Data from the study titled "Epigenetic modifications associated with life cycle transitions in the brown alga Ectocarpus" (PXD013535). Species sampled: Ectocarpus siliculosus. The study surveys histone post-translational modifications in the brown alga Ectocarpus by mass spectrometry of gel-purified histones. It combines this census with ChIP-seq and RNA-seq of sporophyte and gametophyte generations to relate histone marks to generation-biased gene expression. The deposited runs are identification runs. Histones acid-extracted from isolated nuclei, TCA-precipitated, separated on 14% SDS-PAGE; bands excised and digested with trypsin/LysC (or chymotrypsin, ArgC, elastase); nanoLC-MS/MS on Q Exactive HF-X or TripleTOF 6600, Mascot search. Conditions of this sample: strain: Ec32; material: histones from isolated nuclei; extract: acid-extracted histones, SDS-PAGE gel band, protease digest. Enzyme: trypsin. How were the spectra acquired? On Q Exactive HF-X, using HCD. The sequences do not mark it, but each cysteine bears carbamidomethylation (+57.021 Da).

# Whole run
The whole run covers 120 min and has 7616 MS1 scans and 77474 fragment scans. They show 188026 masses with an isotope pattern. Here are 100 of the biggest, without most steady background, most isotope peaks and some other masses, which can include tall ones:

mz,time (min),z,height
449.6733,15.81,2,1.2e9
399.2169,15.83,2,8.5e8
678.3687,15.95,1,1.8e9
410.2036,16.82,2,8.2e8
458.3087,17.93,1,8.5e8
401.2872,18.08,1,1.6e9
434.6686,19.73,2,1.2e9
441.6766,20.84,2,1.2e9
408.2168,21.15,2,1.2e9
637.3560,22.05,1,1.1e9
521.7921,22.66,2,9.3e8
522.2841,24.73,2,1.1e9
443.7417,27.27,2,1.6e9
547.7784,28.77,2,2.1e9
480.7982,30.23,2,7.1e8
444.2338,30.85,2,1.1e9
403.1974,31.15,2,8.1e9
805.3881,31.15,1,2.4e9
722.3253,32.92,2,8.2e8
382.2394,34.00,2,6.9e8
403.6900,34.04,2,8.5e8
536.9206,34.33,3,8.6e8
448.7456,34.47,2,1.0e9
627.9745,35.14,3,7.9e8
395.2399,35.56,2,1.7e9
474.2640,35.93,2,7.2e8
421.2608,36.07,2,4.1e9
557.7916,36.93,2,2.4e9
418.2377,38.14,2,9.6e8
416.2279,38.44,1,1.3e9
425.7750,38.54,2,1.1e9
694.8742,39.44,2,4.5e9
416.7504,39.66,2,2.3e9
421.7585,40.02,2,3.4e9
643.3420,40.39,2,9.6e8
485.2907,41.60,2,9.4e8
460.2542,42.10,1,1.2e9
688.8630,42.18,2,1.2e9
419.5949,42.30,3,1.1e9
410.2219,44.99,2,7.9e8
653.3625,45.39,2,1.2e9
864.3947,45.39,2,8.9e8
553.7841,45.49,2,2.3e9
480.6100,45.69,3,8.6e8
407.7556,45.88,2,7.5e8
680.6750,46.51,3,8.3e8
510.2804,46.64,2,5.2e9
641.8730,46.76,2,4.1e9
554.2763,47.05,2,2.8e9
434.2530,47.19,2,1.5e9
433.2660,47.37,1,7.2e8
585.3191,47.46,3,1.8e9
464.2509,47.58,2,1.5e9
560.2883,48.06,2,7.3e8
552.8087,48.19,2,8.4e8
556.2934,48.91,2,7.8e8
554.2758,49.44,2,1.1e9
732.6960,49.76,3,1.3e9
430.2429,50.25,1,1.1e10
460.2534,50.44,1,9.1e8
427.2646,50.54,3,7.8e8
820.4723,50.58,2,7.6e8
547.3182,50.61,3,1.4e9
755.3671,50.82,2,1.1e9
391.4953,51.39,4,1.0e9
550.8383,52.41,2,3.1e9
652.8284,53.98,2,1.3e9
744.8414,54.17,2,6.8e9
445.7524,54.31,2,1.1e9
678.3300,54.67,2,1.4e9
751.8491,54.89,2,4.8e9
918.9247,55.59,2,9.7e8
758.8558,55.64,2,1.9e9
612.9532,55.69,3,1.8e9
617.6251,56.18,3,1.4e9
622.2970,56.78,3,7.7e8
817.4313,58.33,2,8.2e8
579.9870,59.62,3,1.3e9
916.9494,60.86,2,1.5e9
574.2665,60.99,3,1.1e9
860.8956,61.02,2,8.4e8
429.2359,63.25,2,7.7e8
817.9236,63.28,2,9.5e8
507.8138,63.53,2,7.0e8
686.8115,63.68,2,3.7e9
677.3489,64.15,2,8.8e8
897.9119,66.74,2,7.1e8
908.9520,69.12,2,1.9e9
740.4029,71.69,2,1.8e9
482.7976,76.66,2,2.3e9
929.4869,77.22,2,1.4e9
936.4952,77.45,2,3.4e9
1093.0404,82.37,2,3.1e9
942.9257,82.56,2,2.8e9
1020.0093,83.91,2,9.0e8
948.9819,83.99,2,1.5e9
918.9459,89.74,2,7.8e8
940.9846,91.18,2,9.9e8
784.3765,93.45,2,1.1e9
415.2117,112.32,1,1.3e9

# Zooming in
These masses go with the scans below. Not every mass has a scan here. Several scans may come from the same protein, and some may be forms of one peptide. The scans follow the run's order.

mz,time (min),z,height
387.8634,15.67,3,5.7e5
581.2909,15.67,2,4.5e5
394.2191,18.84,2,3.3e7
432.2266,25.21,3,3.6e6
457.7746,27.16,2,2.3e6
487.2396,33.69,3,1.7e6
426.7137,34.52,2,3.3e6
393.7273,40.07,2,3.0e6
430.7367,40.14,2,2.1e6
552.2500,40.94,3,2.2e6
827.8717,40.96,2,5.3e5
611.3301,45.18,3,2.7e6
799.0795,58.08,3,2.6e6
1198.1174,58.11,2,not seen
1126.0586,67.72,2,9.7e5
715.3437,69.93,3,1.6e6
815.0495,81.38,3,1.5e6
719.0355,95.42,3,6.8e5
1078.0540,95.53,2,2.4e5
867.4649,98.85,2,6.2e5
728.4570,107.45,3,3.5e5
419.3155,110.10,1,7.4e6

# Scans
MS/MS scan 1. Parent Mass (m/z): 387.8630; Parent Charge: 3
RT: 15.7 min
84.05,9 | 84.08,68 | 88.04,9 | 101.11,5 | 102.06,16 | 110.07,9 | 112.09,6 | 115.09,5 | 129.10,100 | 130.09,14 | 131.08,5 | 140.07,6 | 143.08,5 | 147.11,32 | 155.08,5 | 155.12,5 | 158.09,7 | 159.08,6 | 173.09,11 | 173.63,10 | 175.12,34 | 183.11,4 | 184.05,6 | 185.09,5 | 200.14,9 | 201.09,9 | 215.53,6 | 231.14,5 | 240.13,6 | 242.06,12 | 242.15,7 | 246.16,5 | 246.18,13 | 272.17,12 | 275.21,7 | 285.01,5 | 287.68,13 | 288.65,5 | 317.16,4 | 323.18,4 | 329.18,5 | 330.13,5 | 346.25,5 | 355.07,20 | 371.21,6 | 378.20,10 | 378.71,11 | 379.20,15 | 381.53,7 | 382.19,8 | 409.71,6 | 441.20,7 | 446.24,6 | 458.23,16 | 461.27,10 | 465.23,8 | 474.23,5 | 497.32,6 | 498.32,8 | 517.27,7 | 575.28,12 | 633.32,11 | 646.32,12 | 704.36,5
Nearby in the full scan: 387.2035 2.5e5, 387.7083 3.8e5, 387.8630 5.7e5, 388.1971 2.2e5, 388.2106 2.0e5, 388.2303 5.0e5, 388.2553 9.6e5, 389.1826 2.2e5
Top candidate: KAEEAGDDAKK
Certainty: 0.99
What each peak is:
mz,ion
84.05,immonium E-H2O
84.08,immonium K-NH3
88.04,immonium D
101.11,a1
102.06,immonium E
129.10,y1-H2O
130.09,y1-NH3
147.11,y1
173.63,y3 2+
183.11,b2-NH3
200.14,b2
231.14,y4 2+
275.21,y2
288.65,y5 2+
317.16,y6 2+
329.18,b3
330.13,int AEE
346.25,y3
382.19,precursor-NH3 3+
441.20,b4-NH3
458.23,b4
461.27,y4
633.32,y6
704.36,y7

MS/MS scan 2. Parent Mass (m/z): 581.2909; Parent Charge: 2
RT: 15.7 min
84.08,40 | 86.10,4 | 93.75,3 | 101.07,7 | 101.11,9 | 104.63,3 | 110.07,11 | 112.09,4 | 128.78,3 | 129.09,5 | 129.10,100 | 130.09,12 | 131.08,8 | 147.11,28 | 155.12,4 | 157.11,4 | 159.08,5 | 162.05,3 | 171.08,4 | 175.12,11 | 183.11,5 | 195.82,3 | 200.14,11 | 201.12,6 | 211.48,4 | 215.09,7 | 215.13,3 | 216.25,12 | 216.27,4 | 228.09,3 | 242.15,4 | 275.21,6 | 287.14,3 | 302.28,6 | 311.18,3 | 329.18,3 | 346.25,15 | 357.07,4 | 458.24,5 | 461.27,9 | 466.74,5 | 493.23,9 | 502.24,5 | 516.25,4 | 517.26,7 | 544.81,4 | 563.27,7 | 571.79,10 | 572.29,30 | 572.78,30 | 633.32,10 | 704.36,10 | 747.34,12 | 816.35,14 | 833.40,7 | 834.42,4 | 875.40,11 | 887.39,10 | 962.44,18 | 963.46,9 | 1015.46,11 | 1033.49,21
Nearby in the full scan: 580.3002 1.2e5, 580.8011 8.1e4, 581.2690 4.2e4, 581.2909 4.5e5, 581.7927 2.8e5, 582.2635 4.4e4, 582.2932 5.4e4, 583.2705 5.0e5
The same neutral mass as scan 1, at another charge and at about the same time. Shared peaks include that scan's b2, b3, y1, y2, y3, y4, y6 and y7.
Top candidate: KAEEAGDDAKK
Certainty: 0.99
What each peak is:
mz,ion
84.08,immonium K-NH3
101.11,a1
129.10,y1-H2O
130.09,y1-NH3
147.11,y1
183.11,b2-NH3
200.14,b2
275.21,y2
311.18,b3-H2O
329.18,b3
346.25,y3
461.27,y4
572.29,precursor-H2O 2+
572.78,precursor-NH3 2+
633.32,y6
704.36,y7
816.35,b8
833.40,y8
887.39,b9
962.44,y9
1015.46,b10
1033.49,y10

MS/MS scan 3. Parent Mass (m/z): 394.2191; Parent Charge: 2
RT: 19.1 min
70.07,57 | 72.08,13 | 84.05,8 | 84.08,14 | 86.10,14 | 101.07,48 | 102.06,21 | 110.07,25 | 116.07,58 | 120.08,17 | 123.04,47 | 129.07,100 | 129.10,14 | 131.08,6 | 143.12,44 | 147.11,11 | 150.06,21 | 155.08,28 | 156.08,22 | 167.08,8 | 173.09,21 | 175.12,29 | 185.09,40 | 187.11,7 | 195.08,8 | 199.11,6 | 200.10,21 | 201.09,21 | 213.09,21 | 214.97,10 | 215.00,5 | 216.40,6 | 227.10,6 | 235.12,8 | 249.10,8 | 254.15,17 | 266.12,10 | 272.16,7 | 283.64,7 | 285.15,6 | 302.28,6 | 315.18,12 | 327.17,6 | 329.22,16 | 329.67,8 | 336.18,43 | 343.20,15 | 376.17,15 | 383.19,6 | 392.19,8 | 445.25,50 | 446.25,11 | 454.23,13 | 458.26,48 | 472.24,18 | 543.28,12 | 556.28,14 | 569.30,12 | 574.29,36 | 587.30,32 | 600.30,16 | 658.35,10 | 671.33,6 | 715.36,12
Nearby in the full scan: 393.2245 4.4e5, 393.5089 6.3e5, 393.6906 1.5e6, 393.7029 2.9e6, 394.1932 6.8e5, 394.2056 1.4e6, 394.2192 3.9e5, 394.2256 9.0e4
Top candidate: not identified

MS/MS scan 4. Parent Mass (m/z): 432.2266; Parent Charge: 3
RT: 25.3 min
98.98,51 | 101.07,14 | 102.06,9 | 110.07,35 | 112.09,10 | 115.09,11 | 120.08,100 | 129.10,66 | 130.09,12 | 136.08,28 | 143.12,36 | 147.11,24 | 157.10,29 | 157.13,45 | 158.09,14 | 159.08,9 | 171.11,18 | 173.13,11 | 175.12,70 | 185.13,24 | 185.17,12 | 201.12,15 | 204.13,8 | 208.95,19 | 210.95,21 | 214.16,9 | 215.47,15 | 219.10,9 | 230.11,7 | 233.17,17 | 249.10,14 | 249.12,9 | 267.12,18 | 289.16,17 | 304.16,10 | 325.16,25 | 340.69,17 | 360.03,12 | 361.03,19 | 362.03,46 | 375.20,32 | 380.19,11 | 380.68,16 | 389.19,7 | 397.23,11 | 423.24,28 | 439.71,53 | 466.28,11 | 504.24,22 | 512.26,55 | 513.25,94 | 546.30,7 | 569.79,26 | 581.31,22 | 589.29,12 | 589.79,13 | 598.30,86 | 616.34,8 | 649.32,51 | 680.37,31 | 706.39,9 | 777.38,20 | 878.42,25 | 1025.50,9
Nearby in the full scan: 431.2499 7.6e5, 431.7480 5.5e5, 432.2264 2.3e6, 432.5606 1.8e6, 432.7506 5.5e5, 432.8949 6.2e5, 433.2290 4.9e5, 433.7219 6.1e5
Top candidate: VGLFTQHHAER
Certainty: 0.99
What each peak is:
mz,ion
101.07,immonium Q
102.06,immonium E
110.07,immonium H
112.09,immonium R-NH3
120.08,immonium F
129.10,a2
143.12,int GL-CO
157.10,b2
158.09,y1-NH3
171.11,int GL
175.12,y1
230.11,int TQ
249.12,int FT
304.16,y2
325.16,y5 2+
375.20,y3
380.19,y6-H2O 2+
380.68,y6-NH3 2+
389.19,y6 2+
439.71,y7 2+
504.24,y8-H2O 2+
512.26,y4
513.25,y8 2+
569.79,y9 2+
589.29,y10-H2O 2+
589.79,y10-NH3 2+
598.30,y10 2+
649.32,y5
777.38,y6
878.42,y7
1025.50,y8

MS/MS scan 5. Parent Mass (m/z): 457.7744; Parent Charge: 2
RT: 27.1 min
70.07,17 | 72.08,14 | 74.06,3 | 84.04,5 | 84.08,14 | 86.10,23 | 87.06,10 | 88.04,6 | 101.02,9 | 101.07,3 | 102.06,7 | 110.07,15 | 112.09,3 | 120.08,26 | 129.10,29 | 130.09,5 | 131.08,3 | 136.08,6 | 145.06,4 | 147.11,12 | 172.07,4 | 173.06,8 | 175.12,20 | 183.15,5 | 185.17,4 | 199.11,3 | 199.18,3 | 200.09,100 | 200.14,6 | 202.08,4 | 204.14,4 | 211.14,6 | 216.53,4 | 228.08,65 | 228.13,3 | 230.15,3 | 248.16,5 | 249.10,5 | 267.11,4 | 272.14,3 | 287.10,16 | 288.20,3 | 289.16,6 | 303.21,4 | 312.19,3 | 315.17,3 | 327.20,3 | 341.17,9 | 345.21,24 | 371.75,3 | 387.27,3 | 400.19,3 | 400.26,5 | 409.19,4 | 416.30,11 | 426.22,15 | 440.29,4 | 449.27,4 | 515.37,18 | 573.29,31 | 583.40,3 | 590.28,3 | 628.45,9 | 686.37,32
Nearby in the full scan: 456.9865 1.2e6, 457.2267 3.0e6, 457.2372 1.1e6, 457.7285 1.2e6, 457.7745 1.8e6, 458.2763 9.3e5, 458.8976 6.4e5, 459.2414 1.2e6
Top candidate: DGNLVLRK
Certainty: 0.99
What each peak is:
mz,ion
72.08,immonium V
84.08,immonium K-NH3
86.10,immonium L/I
87.06,immonium N
88.04,a1
112.09,immonium R-NH3
129.10,y1-H2O
130.09,y1-NH3
145.06,a2
147.11,y1
173.06,b2
287.10,b3
303.21,y2
327.20,int NLV
371.75,y6 2+
400.19,b4
400.26,y7 2+
416.30,y3
515.37,y4
628.45,y5

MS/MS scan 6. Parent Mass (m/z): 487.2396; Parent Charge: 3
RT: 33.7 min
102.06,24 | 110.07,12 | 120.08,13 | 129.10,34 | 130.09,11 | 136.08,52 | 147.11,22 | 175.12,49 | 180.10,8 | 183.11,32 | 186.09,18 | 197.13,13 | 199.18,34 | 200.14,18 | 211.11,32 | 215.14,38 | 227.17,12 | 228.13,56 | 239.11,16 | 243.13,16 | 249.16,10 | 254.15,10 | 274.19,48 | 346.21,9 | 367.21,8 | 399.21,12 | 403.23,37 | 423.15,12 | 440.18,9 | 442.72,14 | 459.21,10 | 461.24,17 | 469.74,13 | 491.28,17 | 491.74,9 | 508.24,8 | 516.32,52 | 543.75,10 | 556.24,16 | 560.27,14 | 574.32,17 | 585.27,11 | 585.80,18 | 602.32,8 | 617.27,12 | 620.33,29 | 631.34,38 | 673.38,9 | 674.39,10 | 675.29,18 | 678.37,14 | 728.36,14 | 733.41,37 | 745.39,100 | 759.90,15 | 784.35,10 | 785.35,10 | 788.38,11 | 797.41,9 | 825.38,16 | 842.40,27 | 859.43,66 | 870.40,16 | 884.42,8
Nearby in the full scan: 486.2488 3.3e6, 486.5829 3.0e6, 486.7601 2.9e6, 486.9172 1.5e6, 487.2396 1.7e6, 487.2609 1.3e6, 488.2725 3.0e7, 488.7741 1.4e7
Top candidate: LLM(+15.99)SDSPLQHM(+15.99)R
Certainty: 0.90
What each peak is:
mz,ion
110.07,immonium H
175.12,y1
199.18,a2
227.17,b2
367.21,y6-CH4SO 2+
399.21,y6 2+
442.72,y7 2+
459.21,y3
461.24,b4
543.75,y9 2+
585.27,y10-CH4SO 2+
617.27,y10 2+
733.41,y6-CH4SO
797.41,y6
Likely co-fragmented peptide: LNNDLEVR (2+, m/z 486.76): b2 228.13, y2 274.19, y3 403.23, y4 516.32, y5 631.34, y6 745.39, y7 859.43

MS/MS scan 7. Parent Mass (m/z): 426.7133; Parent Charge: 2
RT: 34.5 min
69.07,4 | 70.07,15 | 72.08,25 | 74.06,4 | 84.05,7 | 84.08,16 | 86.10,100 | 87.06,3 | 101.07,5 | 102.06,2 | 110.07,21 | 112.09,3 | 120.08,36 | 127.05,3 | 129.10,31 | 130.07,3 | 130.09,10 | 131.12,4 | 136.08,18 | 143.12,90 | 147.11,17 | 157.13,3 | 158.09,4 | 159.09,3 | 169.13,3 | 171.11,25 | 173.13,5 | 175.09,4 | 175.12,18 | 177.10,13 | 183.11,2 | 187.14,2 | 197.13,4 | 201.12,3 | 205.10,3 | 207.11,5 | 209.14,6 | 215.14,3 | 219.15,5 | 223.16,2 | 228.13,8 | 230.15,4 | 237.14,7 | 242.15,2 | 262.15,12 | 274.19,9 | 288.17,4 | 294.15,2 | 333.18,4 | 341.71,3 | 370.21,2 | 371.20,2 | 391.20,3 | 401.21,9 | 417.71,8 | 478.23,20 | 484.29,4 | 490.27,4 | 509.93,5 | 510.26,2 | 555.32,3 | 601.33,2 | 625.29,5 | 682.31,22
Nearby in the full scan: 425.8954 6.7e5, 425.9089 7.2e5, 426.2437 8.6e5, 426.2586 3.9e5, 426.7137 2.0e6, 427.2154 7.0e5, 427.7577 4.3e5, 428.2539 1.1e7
Top candidate: GLGFSESR
Certainty: 0.99
What each peak is:
mz,ion
84.05,immonium E-H2O
86.10,immonium L/I
102.06,immonium E
112.09,immonium R-NH3
120.08,immonium F
143.12,a2
158.09,y1-NH3
171.11,b2
175.12,y1
177.10,int GF-CO
205.10,int GF
228.13,b3
262.15,y2
391.20,y3
417.71,precursor-H2O 2+
478.23,y4
625.29,y5
682.31,y6

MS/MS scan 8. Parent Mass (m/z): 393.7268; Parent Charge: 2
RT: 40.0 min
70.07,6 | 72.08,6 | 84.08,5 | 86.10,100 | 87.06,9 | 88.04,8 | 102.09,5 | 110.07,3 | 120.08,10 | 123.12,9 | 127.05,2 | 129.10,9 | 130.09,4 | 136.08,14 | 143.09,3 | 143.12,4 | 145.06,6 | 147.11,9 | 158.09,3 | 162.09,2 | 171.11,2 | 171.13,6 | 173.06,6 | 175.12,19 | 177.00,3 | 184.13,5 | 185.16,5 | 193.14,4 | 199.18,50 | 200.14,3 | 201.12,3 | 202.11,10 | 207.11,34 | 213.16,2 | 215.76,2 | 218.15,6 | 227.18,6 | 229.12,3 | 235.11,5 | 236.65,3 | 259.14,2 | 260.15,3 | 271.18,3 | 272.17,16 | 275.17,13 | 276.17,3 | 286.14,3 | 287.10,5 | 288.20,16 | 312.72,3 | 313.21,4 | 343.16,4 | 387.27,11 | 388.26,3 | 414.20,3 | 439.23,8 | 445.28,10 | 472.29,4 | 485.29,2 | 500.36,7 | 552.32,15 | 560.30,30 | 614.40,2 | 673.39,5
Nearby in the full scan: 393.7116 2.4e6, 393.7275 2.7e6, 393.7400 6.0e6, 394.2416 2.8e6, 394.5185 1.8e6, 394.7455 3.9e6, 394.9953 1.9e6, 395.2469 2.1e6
Relative to scan 5, this peptide measures about 128.10 Da lighter. The peaks in common include that scan's b2 and b3. Moved by the same mass: scan 5's y2 to 175.12 (y1 here), y3 to 288.20 (y2 here), y4 to 387.27 (y3 here), y5 to 500.36 (y4 here).
Top candidate: DGNLVLR
Certainty: 0.98
What each peak is:
mz,ion
72.08,immonium V
86.10,immonium L/I
87.06,immonium N
88.04,a1
145.06,a2
158.09,y1-NH3
173.06,b2
175.12,y1
271.18,y2-NH3
287.10,b3
288.20,y2
387.27,y3
500.36,y4
614.40,y5
Likely co-fragmented peptide: LIDGLGAK (2+, m/z 393.74): y1 147.11, y2 218.15, b2 227.18, y3 275.17, y5 445.28, y6 560.30, y7 673.39

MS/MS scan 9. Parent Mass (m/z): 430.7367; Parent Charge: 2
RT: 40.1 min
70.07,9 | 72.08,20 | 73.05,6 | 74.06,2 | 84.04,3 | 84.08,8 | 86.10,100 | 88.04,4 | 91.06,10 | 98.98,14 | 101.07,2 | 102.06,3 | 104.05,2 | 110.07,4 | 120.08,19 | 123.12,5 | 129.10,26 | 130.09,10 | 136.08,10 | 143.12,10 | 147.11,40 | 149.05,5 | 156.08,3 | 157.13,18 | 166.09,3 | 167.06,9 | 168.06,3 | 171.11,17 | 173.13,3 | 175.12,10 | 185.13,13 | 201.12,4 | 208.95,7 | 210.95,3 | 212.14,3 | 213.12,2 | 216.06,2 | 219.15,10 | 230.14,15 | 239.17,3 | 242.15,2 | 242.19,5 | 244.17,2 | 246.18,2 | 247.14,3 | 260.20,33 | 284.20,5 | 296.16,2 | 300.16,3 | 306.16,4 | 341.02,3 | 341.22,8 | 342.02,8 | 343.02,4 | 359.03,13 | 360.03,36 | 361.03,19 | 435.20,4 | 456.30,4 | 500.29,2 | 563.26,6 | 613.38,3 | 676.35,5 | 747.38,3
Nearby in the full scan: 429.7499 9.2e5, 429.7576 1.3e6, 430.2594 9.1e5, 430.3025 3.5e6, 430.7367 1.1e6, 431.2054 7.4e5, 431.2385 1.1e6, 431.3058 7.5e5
Top candidate: LALQEMR
Certainty: 0.99
What each peak is:
mz,ion
84.04,immonium E-H2O
86.10,immonium L/I
101.07,immonium Q
102.06,immonium E
104.05,immonium M
157.13,a2
175.12,y1
185.13,b2
306.16,y2
435.20,y3
563.26,y4
676.35,y5
747.38,y6

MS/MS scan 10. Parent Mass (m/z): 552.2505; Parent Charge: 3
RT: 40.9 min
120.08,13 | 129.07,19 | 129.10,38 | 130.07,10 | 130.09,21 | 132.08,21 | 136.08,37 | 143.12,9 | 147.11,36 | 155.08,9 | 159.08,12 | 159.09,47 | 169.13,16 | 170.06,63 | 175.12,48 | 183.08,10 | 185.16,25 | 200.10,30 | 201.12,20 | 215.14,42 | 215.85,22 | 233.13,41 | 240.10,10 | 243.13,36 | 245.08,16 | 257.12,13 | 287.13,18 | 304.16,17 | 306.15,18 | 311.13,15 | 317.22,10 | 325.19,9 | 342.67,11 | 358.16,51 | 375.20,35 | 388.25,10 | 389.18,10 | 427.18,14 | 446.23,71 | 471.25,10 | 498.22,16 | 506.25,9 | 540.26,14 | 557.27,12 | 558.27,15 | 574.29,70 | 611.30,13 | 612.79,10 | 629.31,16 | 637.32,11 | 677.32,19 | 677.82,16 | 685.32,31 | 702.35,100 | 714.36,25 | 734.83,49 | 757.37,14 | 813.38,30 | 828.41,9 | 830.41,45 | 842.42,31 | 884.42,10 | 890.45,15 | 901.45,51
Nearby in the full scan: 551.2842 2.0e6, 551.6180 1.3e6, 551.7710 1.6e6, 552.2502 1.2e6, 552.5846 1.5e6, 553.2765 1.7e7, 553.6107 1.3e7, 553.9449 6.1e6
Top candidate: WDEDRDEGTYAGIK
Certainty: 0.90
What each peak is:
mz,ion
129.10,y1-H2O
130.09,y1-NH3
136.08,immonium Y
147.11,y1
159.09,immonium W
317.22,y3
388.25,y4
612.79,y11 2+
677.32,y12 2+
734.83,y13 2+

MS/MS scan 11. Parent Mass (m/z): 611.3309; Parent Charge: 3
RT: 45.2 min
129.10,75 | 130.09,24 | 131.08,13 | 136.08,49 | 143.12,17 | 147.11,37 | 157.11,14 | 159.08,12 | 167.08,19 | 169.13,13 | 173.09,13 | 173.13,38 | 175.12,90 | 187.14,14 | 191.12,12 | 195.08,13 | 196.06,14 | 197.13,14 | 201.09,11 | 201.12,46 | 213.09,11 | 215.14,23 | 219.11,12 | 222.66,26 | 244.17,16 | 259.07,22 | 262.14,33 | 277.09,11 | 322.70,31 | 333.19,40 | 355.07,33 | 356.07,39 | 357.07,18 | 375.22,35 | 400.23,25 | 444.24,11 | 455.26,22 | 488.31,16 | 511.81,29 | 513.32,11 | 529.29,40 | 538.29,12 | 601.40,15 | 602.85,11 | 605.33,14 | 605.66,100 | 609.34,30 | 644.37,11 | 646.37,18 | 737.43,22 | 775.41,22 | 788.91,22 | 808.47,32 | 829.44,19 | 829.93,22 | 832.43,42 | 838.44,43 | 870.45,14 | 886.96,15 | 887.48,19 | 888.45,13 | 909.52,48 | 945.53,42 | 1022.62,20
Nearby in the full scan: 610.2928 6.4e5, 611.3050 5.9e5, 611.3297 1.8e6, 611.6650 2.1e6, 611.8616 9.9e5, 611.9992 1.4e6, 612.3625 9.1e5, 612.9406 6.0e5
Top candidate: RVFGSVEGINEAELRR
Certainty: 0.99
What each peak is:
mz,ion
157.11,y1-H2O
175.12,y1
222.66,y3 2+
322.70,y5 2+
444.24,y7 2+
529.29,y9 2+
605.33,precursor-H2O 3+
605.66,precursor-NH3 3+
646.37,b6
775.41,b7
788.91,y14 2+
829.44,b15 2+
829.93,y15-NH3 2+
832.43,b8
838.44,y15 2+
870.45,y7-NH3
887.48,y7
945.53,b9
Likely co-fragmented peptide: SLLTAKAYSLR (2+, m/z 611.86): b2 201.12, y5 609.34, y6 737.43, y7 808.47, y8 909.52

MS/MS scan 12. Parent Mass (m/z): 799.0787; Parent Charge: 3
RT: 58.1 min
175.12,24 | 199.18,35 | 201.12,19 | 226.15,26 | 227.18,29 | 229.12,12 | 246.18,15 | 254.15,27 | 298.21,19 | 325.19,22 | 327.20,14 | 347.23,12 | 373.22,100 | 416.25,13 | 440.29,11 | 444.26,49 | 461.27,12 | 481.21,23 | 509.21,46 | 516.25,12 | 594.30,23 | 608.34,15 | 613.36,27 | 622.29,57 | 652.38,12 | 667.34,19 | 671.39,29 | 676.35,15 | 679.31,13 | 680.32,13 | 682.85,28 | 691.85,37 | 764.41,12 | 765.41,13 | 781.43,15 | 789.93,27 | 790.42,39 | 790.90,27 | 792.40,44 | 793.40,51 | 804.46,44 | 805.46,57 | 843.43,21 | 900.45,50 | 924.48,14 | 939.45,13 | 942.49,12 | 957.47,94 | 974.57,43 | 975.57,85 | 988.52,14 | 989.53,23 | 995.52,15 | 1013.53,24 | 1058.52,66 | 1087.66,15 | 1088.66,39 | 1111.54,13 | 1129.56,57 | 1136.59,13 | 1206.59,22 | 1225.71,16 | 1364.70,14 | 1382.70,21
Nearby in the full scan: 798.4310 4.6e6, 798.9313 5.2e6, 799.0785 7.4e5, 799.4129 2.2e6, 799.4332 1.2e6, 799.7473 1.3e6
Top candidate: LIAAATEAGSGAPGVATGGGDNLAPTR
Certainty: 0.99
What each peak is:
mz,ion
175.12,y1
199.18,a2
227.18,b2
254.15,int PGV
298.21,b3
325.19,int APGV
327.20,int IAAA
373.22,y3
440.29,b5
444.26,y4
671.39,y6
682.85,y15-H2O 2+
691.85,y15 2+
793.40,precursor-NH3 3+
843.43,y8
900.45,y9
924.48,b11-H2O
939.45,y10-H2O
942.49,b11
957.47,y10
995.52,b12-H2O
1013.53,b12
1058.52,y11
1111.54,y12-H2O
1129.56,y12
1364.70,y15-H2O
1382.70,y15

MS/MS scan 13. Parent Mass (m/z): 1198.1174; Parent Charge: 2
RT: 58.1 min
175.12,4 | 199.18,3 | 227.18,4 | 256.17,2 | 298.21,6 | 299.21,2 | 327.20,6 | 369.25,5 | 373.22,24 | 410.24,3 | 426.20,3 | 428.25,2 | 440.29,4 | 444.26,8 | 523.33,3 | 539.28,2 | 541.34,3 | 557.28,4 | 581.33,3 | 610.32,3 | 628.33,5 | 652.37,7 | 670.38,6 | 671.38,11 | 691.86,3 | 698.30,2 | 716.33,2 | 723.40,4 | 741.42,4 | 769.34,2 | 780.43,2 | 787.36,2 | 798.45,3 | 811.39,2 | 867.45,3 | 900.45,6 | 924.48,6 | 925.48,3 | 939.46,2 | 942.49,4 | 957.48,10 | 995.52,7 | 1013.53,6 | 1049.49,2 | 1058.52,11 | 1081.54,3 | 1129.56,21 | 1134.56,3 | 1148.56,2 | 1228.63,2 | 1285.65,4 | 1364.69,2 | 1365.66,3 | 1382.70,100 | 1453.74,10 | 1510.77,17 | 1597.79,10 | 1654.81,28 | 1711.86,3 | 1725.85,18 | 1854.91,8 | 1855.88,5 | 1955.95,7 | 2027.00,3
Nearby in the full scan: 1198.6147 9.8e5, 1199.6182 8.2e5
The same neutral mass as scan 12, at another charge and at about the same time. Shared peaks include that scan's y4, y6, y9, y10, y11, y12, y15 and y15 2+.
Top candidate: LIAAATEAGSGAPGVATGGGDNLAPTR
Certainty: 0.99
What each peak is:
mz,ion
175.12,y1
199.18,a2
227.18,b2
256.17,int IAA
298.21,b3
327.20,int IAAA
369.25,b4
373.22,y3
440.29,b5
444.26,y4
523.33,b6-H2O
541.34,b6
652.37,b7-H2O
670.38,b7
671.38,y6
691.86,y15 2+
723.40,b8-H2O
741.42,b8
780.43,b9-H2O
798.45,b9
867.45,b10-H2O
900.45,y9
924.48,b11-H2O
939.46,y10-H2O
942.49,b11
957.48,y10
995.52,b12-H2O
1013.53,b12
1058.52,y11
1129.56,y12
1228.63,y13
1285.65,y14
1364.69,y15-H2O
1365.66,y15-NH3
1382.70,y15
1453.74,y16
1510.77,y17
1597.79,y18
1654.81,y19
1725.85,y20
1854.91,y21
1955.95,y22
2027.00,y23

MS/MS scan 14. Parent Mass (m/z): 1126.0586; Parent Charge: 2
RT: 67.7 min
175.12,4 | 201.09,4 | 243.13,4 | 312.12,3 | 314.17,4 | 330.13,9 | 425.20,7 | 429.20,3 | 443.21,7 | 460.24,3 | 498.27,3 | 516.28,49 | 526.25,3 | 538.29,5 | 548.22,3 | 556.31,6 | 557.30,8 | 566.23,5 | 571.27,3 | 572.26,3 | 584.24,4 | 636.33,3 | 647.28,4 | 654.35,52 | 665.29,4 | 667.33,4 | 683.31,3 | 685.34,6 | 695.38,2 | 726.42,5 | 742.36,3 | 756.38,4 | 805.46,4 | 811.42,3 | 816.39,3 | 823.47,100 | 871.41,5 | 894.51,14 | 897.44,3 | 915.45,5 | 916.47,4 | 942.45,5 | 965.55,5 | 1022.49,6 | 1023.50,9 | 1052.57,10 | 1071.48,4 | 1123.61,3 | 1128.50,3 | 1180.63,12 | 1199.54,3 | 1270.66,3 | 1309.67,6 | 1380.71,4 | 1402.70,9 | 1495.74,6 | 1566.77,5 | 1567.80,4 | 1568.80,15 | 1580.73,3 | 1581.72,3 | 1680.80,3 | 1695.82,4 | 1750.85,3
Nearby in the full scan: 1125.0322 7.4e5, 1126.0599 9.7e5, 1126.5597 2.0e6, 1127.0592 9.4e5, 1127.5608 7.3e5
Top candidate: EAELLEADAEGASAAPPLPGGGTK
Certainty: 0.99
What each peak is:
mz,ion
201.09,b2
243.13,int EL
312.12,b3-H2O
314.17,int AEL
330.13,b3
425.20,b4-H2O
429.20,int LEAD
443.21,b4
498.27,y6-H2O
516.28,y6
667.33,b6-H2O
685.34,b6
726.42,y8
756.38,b7
805.46,y9-H2O
823.47,y9
871.41,b8
894.51,y10
942.45,b9
965.55,y11
1052.57,y12
1071.48,b10
1123.61,y13
1128.50,b11
1180.63,y14
1199.54,b12
1309.67,y15
1380.71,y16
1495.74,y17
1566.77,y18
1695.82,y19

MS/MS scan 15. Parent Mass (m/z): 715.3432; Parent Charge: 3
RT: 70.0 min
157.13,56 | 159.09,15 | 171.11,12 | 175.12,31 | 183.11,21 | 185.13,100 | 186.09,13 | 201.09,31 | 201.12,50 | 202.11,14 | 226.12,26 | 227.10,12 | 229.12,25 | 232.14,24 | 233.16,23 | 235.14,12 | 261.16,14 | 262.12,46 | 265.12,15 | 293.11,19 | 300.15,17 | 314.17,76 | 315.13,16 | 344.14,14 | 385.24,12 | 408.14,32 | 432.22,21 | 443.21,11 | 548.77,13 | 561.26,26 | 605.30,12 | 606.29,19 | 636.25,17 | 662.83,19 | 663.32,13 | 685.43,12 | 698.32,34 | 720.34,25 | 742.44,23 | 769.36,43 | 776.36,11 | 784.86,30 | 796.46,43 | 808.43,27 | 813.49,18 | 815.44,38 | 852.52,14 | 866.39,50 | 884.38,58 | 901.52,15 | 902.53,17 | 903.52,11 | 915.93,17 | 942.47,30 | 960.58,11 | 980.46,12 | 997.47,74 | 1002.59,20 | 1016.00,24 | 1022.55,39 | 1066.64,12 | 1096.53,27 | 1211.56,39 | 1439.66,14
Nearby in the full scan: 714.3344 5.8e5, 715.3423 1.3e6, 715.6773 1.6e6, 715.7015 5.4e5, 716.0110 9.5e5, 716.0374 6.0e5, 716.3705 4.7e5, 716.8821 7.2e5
Top candidate: LAEVYEDLDVLDAHEAEGR
Certainty: 0.99
What each peak is:
mz,ion
157.13,a2
175.12,y1
185.13,b2
201.09,int AE
201.12,int EV-CO
229.12,int EV
232.14,y2
265.12,int YE-CO
293.11,int YE
300.15,int AEV
314.17,b3
344.14,int DLD
408.14,int YED
432.22,y4
548.77,y10 2+
561.26,y5
606.29,y11 2+
662.83,y12 2+
698.32,y6
720.34,y13 2+
769.36,y7
784.86,y14 2+
866.39,y15 2+
884.38,y8
915.93,y16 2+
997.47,y9
1096.53,y10
1211.56,y11

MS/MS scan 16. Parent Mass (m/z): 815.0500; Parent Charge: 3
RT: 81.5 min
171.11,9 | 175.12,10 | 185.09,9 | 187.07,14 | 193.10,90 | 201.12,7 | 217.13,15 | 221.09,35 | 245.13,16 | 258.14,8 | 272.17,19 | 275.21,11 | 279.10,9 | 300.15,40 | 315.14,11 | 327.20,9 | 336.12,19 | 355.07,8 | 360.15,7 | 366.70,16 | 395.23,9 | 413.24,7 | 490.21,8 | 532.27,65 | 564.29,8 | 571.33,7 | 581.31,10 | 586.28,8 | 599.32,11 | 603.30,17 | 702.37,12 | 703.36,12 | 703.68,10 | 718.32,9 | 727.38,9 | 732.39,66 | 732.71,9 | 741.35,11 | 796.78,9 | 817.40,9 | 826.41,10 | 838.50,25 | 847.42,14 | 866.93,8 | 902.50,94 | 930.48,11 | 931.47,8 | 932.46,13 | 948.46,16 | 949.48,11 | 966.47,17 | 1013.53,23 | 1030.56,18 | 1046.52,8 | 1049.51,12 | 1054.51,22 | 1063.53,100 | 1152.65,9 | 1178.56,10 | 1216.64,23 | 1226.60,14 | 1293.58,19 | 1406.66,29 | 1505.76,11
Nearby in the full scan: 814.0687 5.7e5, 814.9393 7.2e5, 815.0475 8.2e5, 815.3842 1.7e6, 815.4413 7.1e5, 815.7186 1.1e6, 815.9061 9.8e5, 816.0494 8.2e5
Top candidate: GYDPFMNLVLDETTDPASSDKK
Certainty: 0.99
What each peak is:
mz,ion
193.10,a2
221.09,b2
275.21,y2
327.20,int NLV
336.12,b3
360.15,int DPF
366.70,y7 2+
490.21,int PFMN
564.29,y5
586.28,int PASSDK
603.30,int PFMNL
702.37,int PFMNLV
732.39,y7
847.42,y8
866.93,y16 2+
932.46,y17 2+
948.46,y9
1049.51,y10
1054.51,y19 2+
1178.56,y11
1293.58,y12
1406.66,y13
Likely co-fragmented peptide: EGLLWQPTLM(+15.99)SPLK (2+, m/z 814.94): b2 187.07, b3 300.15, b4 413.24, b5 599.32, b6 727.38, y8 902.50, y9 1030.56, y10 1216.64

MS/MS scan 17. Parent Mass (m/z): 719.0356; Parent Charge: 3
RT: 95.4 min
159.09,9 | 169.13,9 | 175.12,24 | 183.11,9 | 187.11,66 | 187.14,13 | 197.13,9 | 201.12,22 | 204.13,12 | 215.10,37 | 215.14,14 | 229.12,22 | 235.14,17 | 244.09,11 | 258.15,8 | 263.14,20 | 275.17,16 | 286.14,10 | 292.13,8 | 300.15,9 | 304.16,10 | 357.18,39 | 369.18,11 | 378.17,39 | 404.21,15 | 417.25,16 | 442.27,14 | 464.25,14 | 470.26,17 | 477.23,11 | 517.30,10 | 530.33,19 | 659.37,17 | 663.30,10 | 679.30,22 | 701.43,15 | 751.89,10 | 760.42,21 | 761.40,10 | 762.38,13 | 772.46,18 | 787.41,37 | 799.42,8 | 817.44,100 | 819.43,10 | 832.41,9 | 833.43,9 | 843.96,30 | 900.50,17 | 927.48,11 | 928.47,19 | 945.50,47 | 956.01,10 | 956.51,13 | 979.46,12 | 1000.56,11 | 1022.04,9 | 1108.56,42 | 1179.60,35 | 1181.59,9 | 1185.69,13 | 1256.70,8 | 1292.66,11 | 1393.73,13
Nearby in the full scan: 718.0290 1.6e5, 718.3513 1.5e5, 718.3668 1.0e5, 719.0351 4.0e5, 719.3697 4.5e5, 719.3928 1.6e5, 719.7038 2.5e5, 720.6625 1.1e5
Top candidate: DVYVEGVTLAYQGTELLER
Certainty: 0.99
What each peak is:
mz,ion
175.12,y1
183.11,int VT-H2O
187.11,a2
187.14,int TL-CO
197.13,int TL-H2O
201.12,int VT
215.10,b2
215.14,int TL
235.14,int VY-CO
258.15,int GVT
263.14,int VY
286.14,int VEG
292.13,int YQ
304.16,y2
378.17,b3
417.25,y3
464.25,y8-H2O 2+
477.23,b4
530.33,y4
659.37,y5
663.30,b6
760.42,y6
762.38,b7
799.42,y7-H2O
817.44,y7
928.47,y8-NH3
945.50,y8
1108.56,y9
1179.60,y10
1393.73,y12
Likely co-fragmented peptide: LDQLIADMAGKDIAALIEAGK (3+, m/z 719.39): y2 204.13, b2 229.12, y3 275.17, b3 357.18, y4 404.21, b4 470.26, y5 517.30, y8 772.46

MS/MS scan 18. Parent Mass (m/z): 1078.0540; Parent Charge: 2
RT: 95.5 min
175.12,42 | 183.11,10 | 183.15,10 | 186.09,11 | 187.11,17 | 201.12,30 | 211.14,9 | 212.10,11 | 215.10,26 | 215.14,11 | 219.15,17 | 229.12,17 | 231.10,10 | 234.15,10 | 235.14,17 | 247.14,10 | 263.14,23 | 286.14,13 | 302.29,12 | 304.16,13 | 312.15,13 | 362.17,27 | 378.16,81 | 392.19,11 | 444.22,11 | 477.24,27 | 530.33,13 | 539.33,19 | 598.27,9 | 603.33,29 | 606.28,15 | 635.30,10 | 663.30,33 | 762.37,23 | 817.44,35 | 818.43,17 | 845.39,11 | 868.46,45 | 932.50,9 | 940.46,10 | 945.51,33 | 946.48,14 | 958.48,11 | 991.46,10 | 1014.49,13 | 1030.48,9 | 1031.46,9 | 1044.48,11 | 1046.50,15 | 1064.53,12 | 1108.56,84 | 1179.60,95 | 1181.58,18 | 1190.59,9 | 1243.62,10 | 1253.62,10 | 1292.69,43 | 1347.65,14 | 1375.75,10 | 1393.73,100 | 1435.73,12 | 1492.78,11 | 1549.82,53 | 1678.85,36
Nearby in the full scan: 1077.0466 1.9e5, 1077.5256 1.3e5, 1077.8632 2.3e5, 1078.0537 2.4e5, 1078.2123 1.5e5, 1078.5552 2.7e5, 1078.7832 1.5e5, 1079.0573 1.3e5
The same neutral mass as scan 17, at another charge and at about the same time. Shared peaks include that scan's y1, y2, y4, y7, y8, y9, y10 and y12.
Top candidate: DVYVEGVTLAYQGTELLER
Certainty: 0.99
What each peak is:
mz,ion
175.12,y1
183.11,int VT-H2O
186.09,int QG
187.11,a2
201.12,int VT
215.10,b2
215.14,int TL
229.12,int VE
231.10,int TE
235.14,int VY-CO
263.14,int VY
286.14,int VEG
304.16,y2
378.16,b3
477.24,b4
530.33,y4
606.28,b5
635.30,a6
663.30,b6
762.37,b7
817.44,y7
845.39,b8-H2O
945.51,y8
958.48,b9-H2O
1108.56,y9
1179.60,y10
1292.69,y11
1393.73,y12
1549.82,y14
1678.85,y15

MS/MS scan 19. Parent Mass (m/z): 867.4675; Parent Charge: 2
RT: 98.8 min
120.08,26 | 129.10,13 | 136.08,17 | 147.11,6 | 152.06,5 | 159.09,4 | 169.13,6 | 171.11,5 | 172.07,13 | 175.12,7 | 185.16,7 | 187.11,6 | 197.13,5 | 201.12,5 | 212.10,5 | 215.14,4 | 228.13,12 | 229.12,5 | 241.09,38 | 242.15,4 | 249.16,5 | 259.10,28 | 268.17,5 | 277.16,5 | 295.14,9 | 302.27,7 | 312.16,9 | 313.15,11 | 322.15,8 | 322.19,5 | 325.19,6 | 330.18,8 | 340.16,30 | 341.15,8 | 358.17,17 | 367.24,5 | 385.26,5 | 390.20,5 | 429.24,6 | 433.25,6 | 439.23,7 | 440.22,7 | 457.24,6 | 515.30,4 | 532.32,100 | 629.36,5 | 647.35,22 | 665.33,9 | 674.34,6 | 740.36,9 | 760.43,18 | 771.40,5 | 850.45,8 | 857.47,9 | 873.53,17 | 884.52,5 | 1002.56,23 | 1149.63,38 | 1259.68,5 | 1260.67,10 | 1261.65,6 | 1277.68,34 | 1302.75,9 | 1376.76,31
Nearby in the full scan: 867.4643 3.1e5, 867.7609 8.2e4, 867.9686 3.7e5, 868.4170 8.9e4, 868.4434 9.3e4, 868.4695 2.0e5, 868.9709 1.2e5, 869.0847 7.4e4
Top candidate: GNSVVQFEILDPLRF
Certainty: 0.99
What each peak is:
mz,ion
120.08,immonium F
172.07,b2
187.11,int SV
201.12,int LD-CO
228.13,int VQ
229.12,int LD
241.09,b3-H2O
259.10,b3
322.19,y2
330.18,a4
340.16,b4-H2O
358.17,b4
367.24,int PLR
390.20,int FEI
429.24,a5
439.23,b5-H2O
440.22,b5-NH3
457.24,b5
515.30,y4-NH3
532.32,y4
647.35,y5
760.43,y6
873.53,y7
1002.56,y8
1149.63,y9
1259.68,y10-H2O
1277.68,y10
1376.76,y11

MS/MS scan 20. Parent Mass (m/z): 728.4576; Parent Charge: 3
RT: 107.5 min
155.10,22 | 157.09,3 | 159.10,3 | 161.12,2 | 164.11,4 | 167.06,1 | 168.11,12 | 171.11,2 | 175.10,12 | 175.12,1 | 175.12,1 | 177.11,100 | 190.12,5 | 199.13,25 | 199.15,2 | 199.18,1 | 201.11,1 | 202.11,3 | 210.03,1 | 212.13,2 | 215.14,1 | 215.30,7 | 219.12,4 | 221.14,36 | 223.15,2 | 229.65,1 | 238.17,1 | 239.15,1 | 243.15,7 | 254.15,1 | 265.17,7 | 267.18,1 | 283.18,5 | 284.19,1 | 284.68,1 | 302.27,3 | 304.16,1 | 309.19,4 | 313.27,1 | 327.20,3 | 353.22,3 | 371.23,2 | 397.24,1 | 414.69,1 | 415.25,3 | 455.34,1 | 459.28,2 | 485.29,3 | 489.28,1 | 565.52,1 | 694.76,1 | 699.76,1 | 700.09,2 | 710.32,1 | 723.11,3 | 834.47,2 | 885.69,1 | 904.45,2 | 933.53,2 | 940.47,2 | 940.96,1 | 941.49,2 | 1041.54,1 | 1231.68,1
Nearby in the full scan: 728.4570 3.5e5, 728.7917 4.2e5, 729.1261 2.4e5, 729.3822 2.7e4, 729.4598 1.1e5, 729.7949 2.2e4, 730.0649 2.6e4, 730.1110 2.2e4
Top candidate: unassigned

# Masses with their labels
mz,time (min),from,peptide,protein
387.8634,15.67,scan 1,KAEEAGDDAKK,COX6b
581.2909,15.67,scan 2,KAEEAGDDAKK,COX6b
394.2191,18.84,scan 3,no label,-
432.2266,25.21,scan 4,VGLFTQHHAER,ABC transporter domain-containing protein (D7G0X5)
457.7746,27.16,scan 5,DGNLVLRK,Uncharacterized protein (D8LCD5)
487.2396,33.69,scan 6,LLM(+15.99)SDSPLQHM(+15.99)R,ABC transporter domain-containing protein (D7G0X5)
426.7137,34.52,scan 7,GLGFSESR,ABC transporter domain-containing protein (D7G0X5)
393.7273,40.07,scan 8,DGNLVLR,Uncharacterized protein (D8LCD5)
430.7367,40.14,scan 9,LALQEMR,ABC transporter domain-containing protein (D7G0X5)
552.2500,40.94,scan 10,WDEDRDEGTYAGIK,COX6b
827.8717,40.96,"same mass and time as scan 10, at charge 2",WDEDRDEGTYAGIK,COX6b
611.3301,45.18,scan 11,RVFGSVEGINEAELRR,ABC transporter domain-containing protein (D7G0X5)
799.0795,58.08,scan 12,LIAAATEAGSGAPGVATGGGDNLAPTR,ABC transporter domain-containing protein (D7G0X5)
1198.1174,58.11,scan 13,LIAAATEAGSGAPGVATGGGDNLAPTR,ABC transporter domain-containing protein (D7G0X5)
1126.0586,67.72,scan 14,EAELLEADAEGASAAPPLPGGGTK,ABC transporter domain-containing protein (D7G0X5)
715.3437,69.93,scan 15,LAEVYEDLDVLDAHEAEGR,ABC transporter domain-containing protein (D7G0X5)
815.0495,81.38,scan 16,GYDPFMNLVLDETTDPASSDKK,SmG
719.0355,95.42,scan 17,DVYVEGVTLAYQGTELLER,ABC transporter domain-containing protein (D7G0X5)
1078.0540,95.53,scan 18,DVYVEGVTLAYQGTELLER,ABC transporter domain-containing protein (D7G0X5)
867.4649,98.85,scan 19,GNSVVQFEILDPLRF,SmG
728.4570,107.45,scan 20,no label,-
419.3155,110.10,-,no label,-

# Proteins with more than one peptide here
- Scans 1, 2 and 10: 2 peptides of Cytochrome c oxidase subunit 6b (COX6b, D8LG10). These scans cover residues 39-49 and 69-82 of its 82 residues.
- Scans 4, 6, 7, 9, 11, 12, 13, 14, 15, 17 and 18: 9 peptides of ABC transporter domain-containing protein (Esi_0042_0065, D7G0X5). These scans cover residues 37-55, 130-153, 192-210, 217-224, 503-529, 540-578 and 589-595 of its 720 residues.
- Scans 5 and 8: 2 peptides of Uncharacterized protein (Esi_0100_0102, D8LCD5). These scans cover residues 6-13 of its 78 residues.
- Scans 16 and 19: 2 peptides of Small nuclear ribonucleoprotein G (SmG, D8LRR0). These scans cover residues 32-53 and 61-75 of its 75 residues.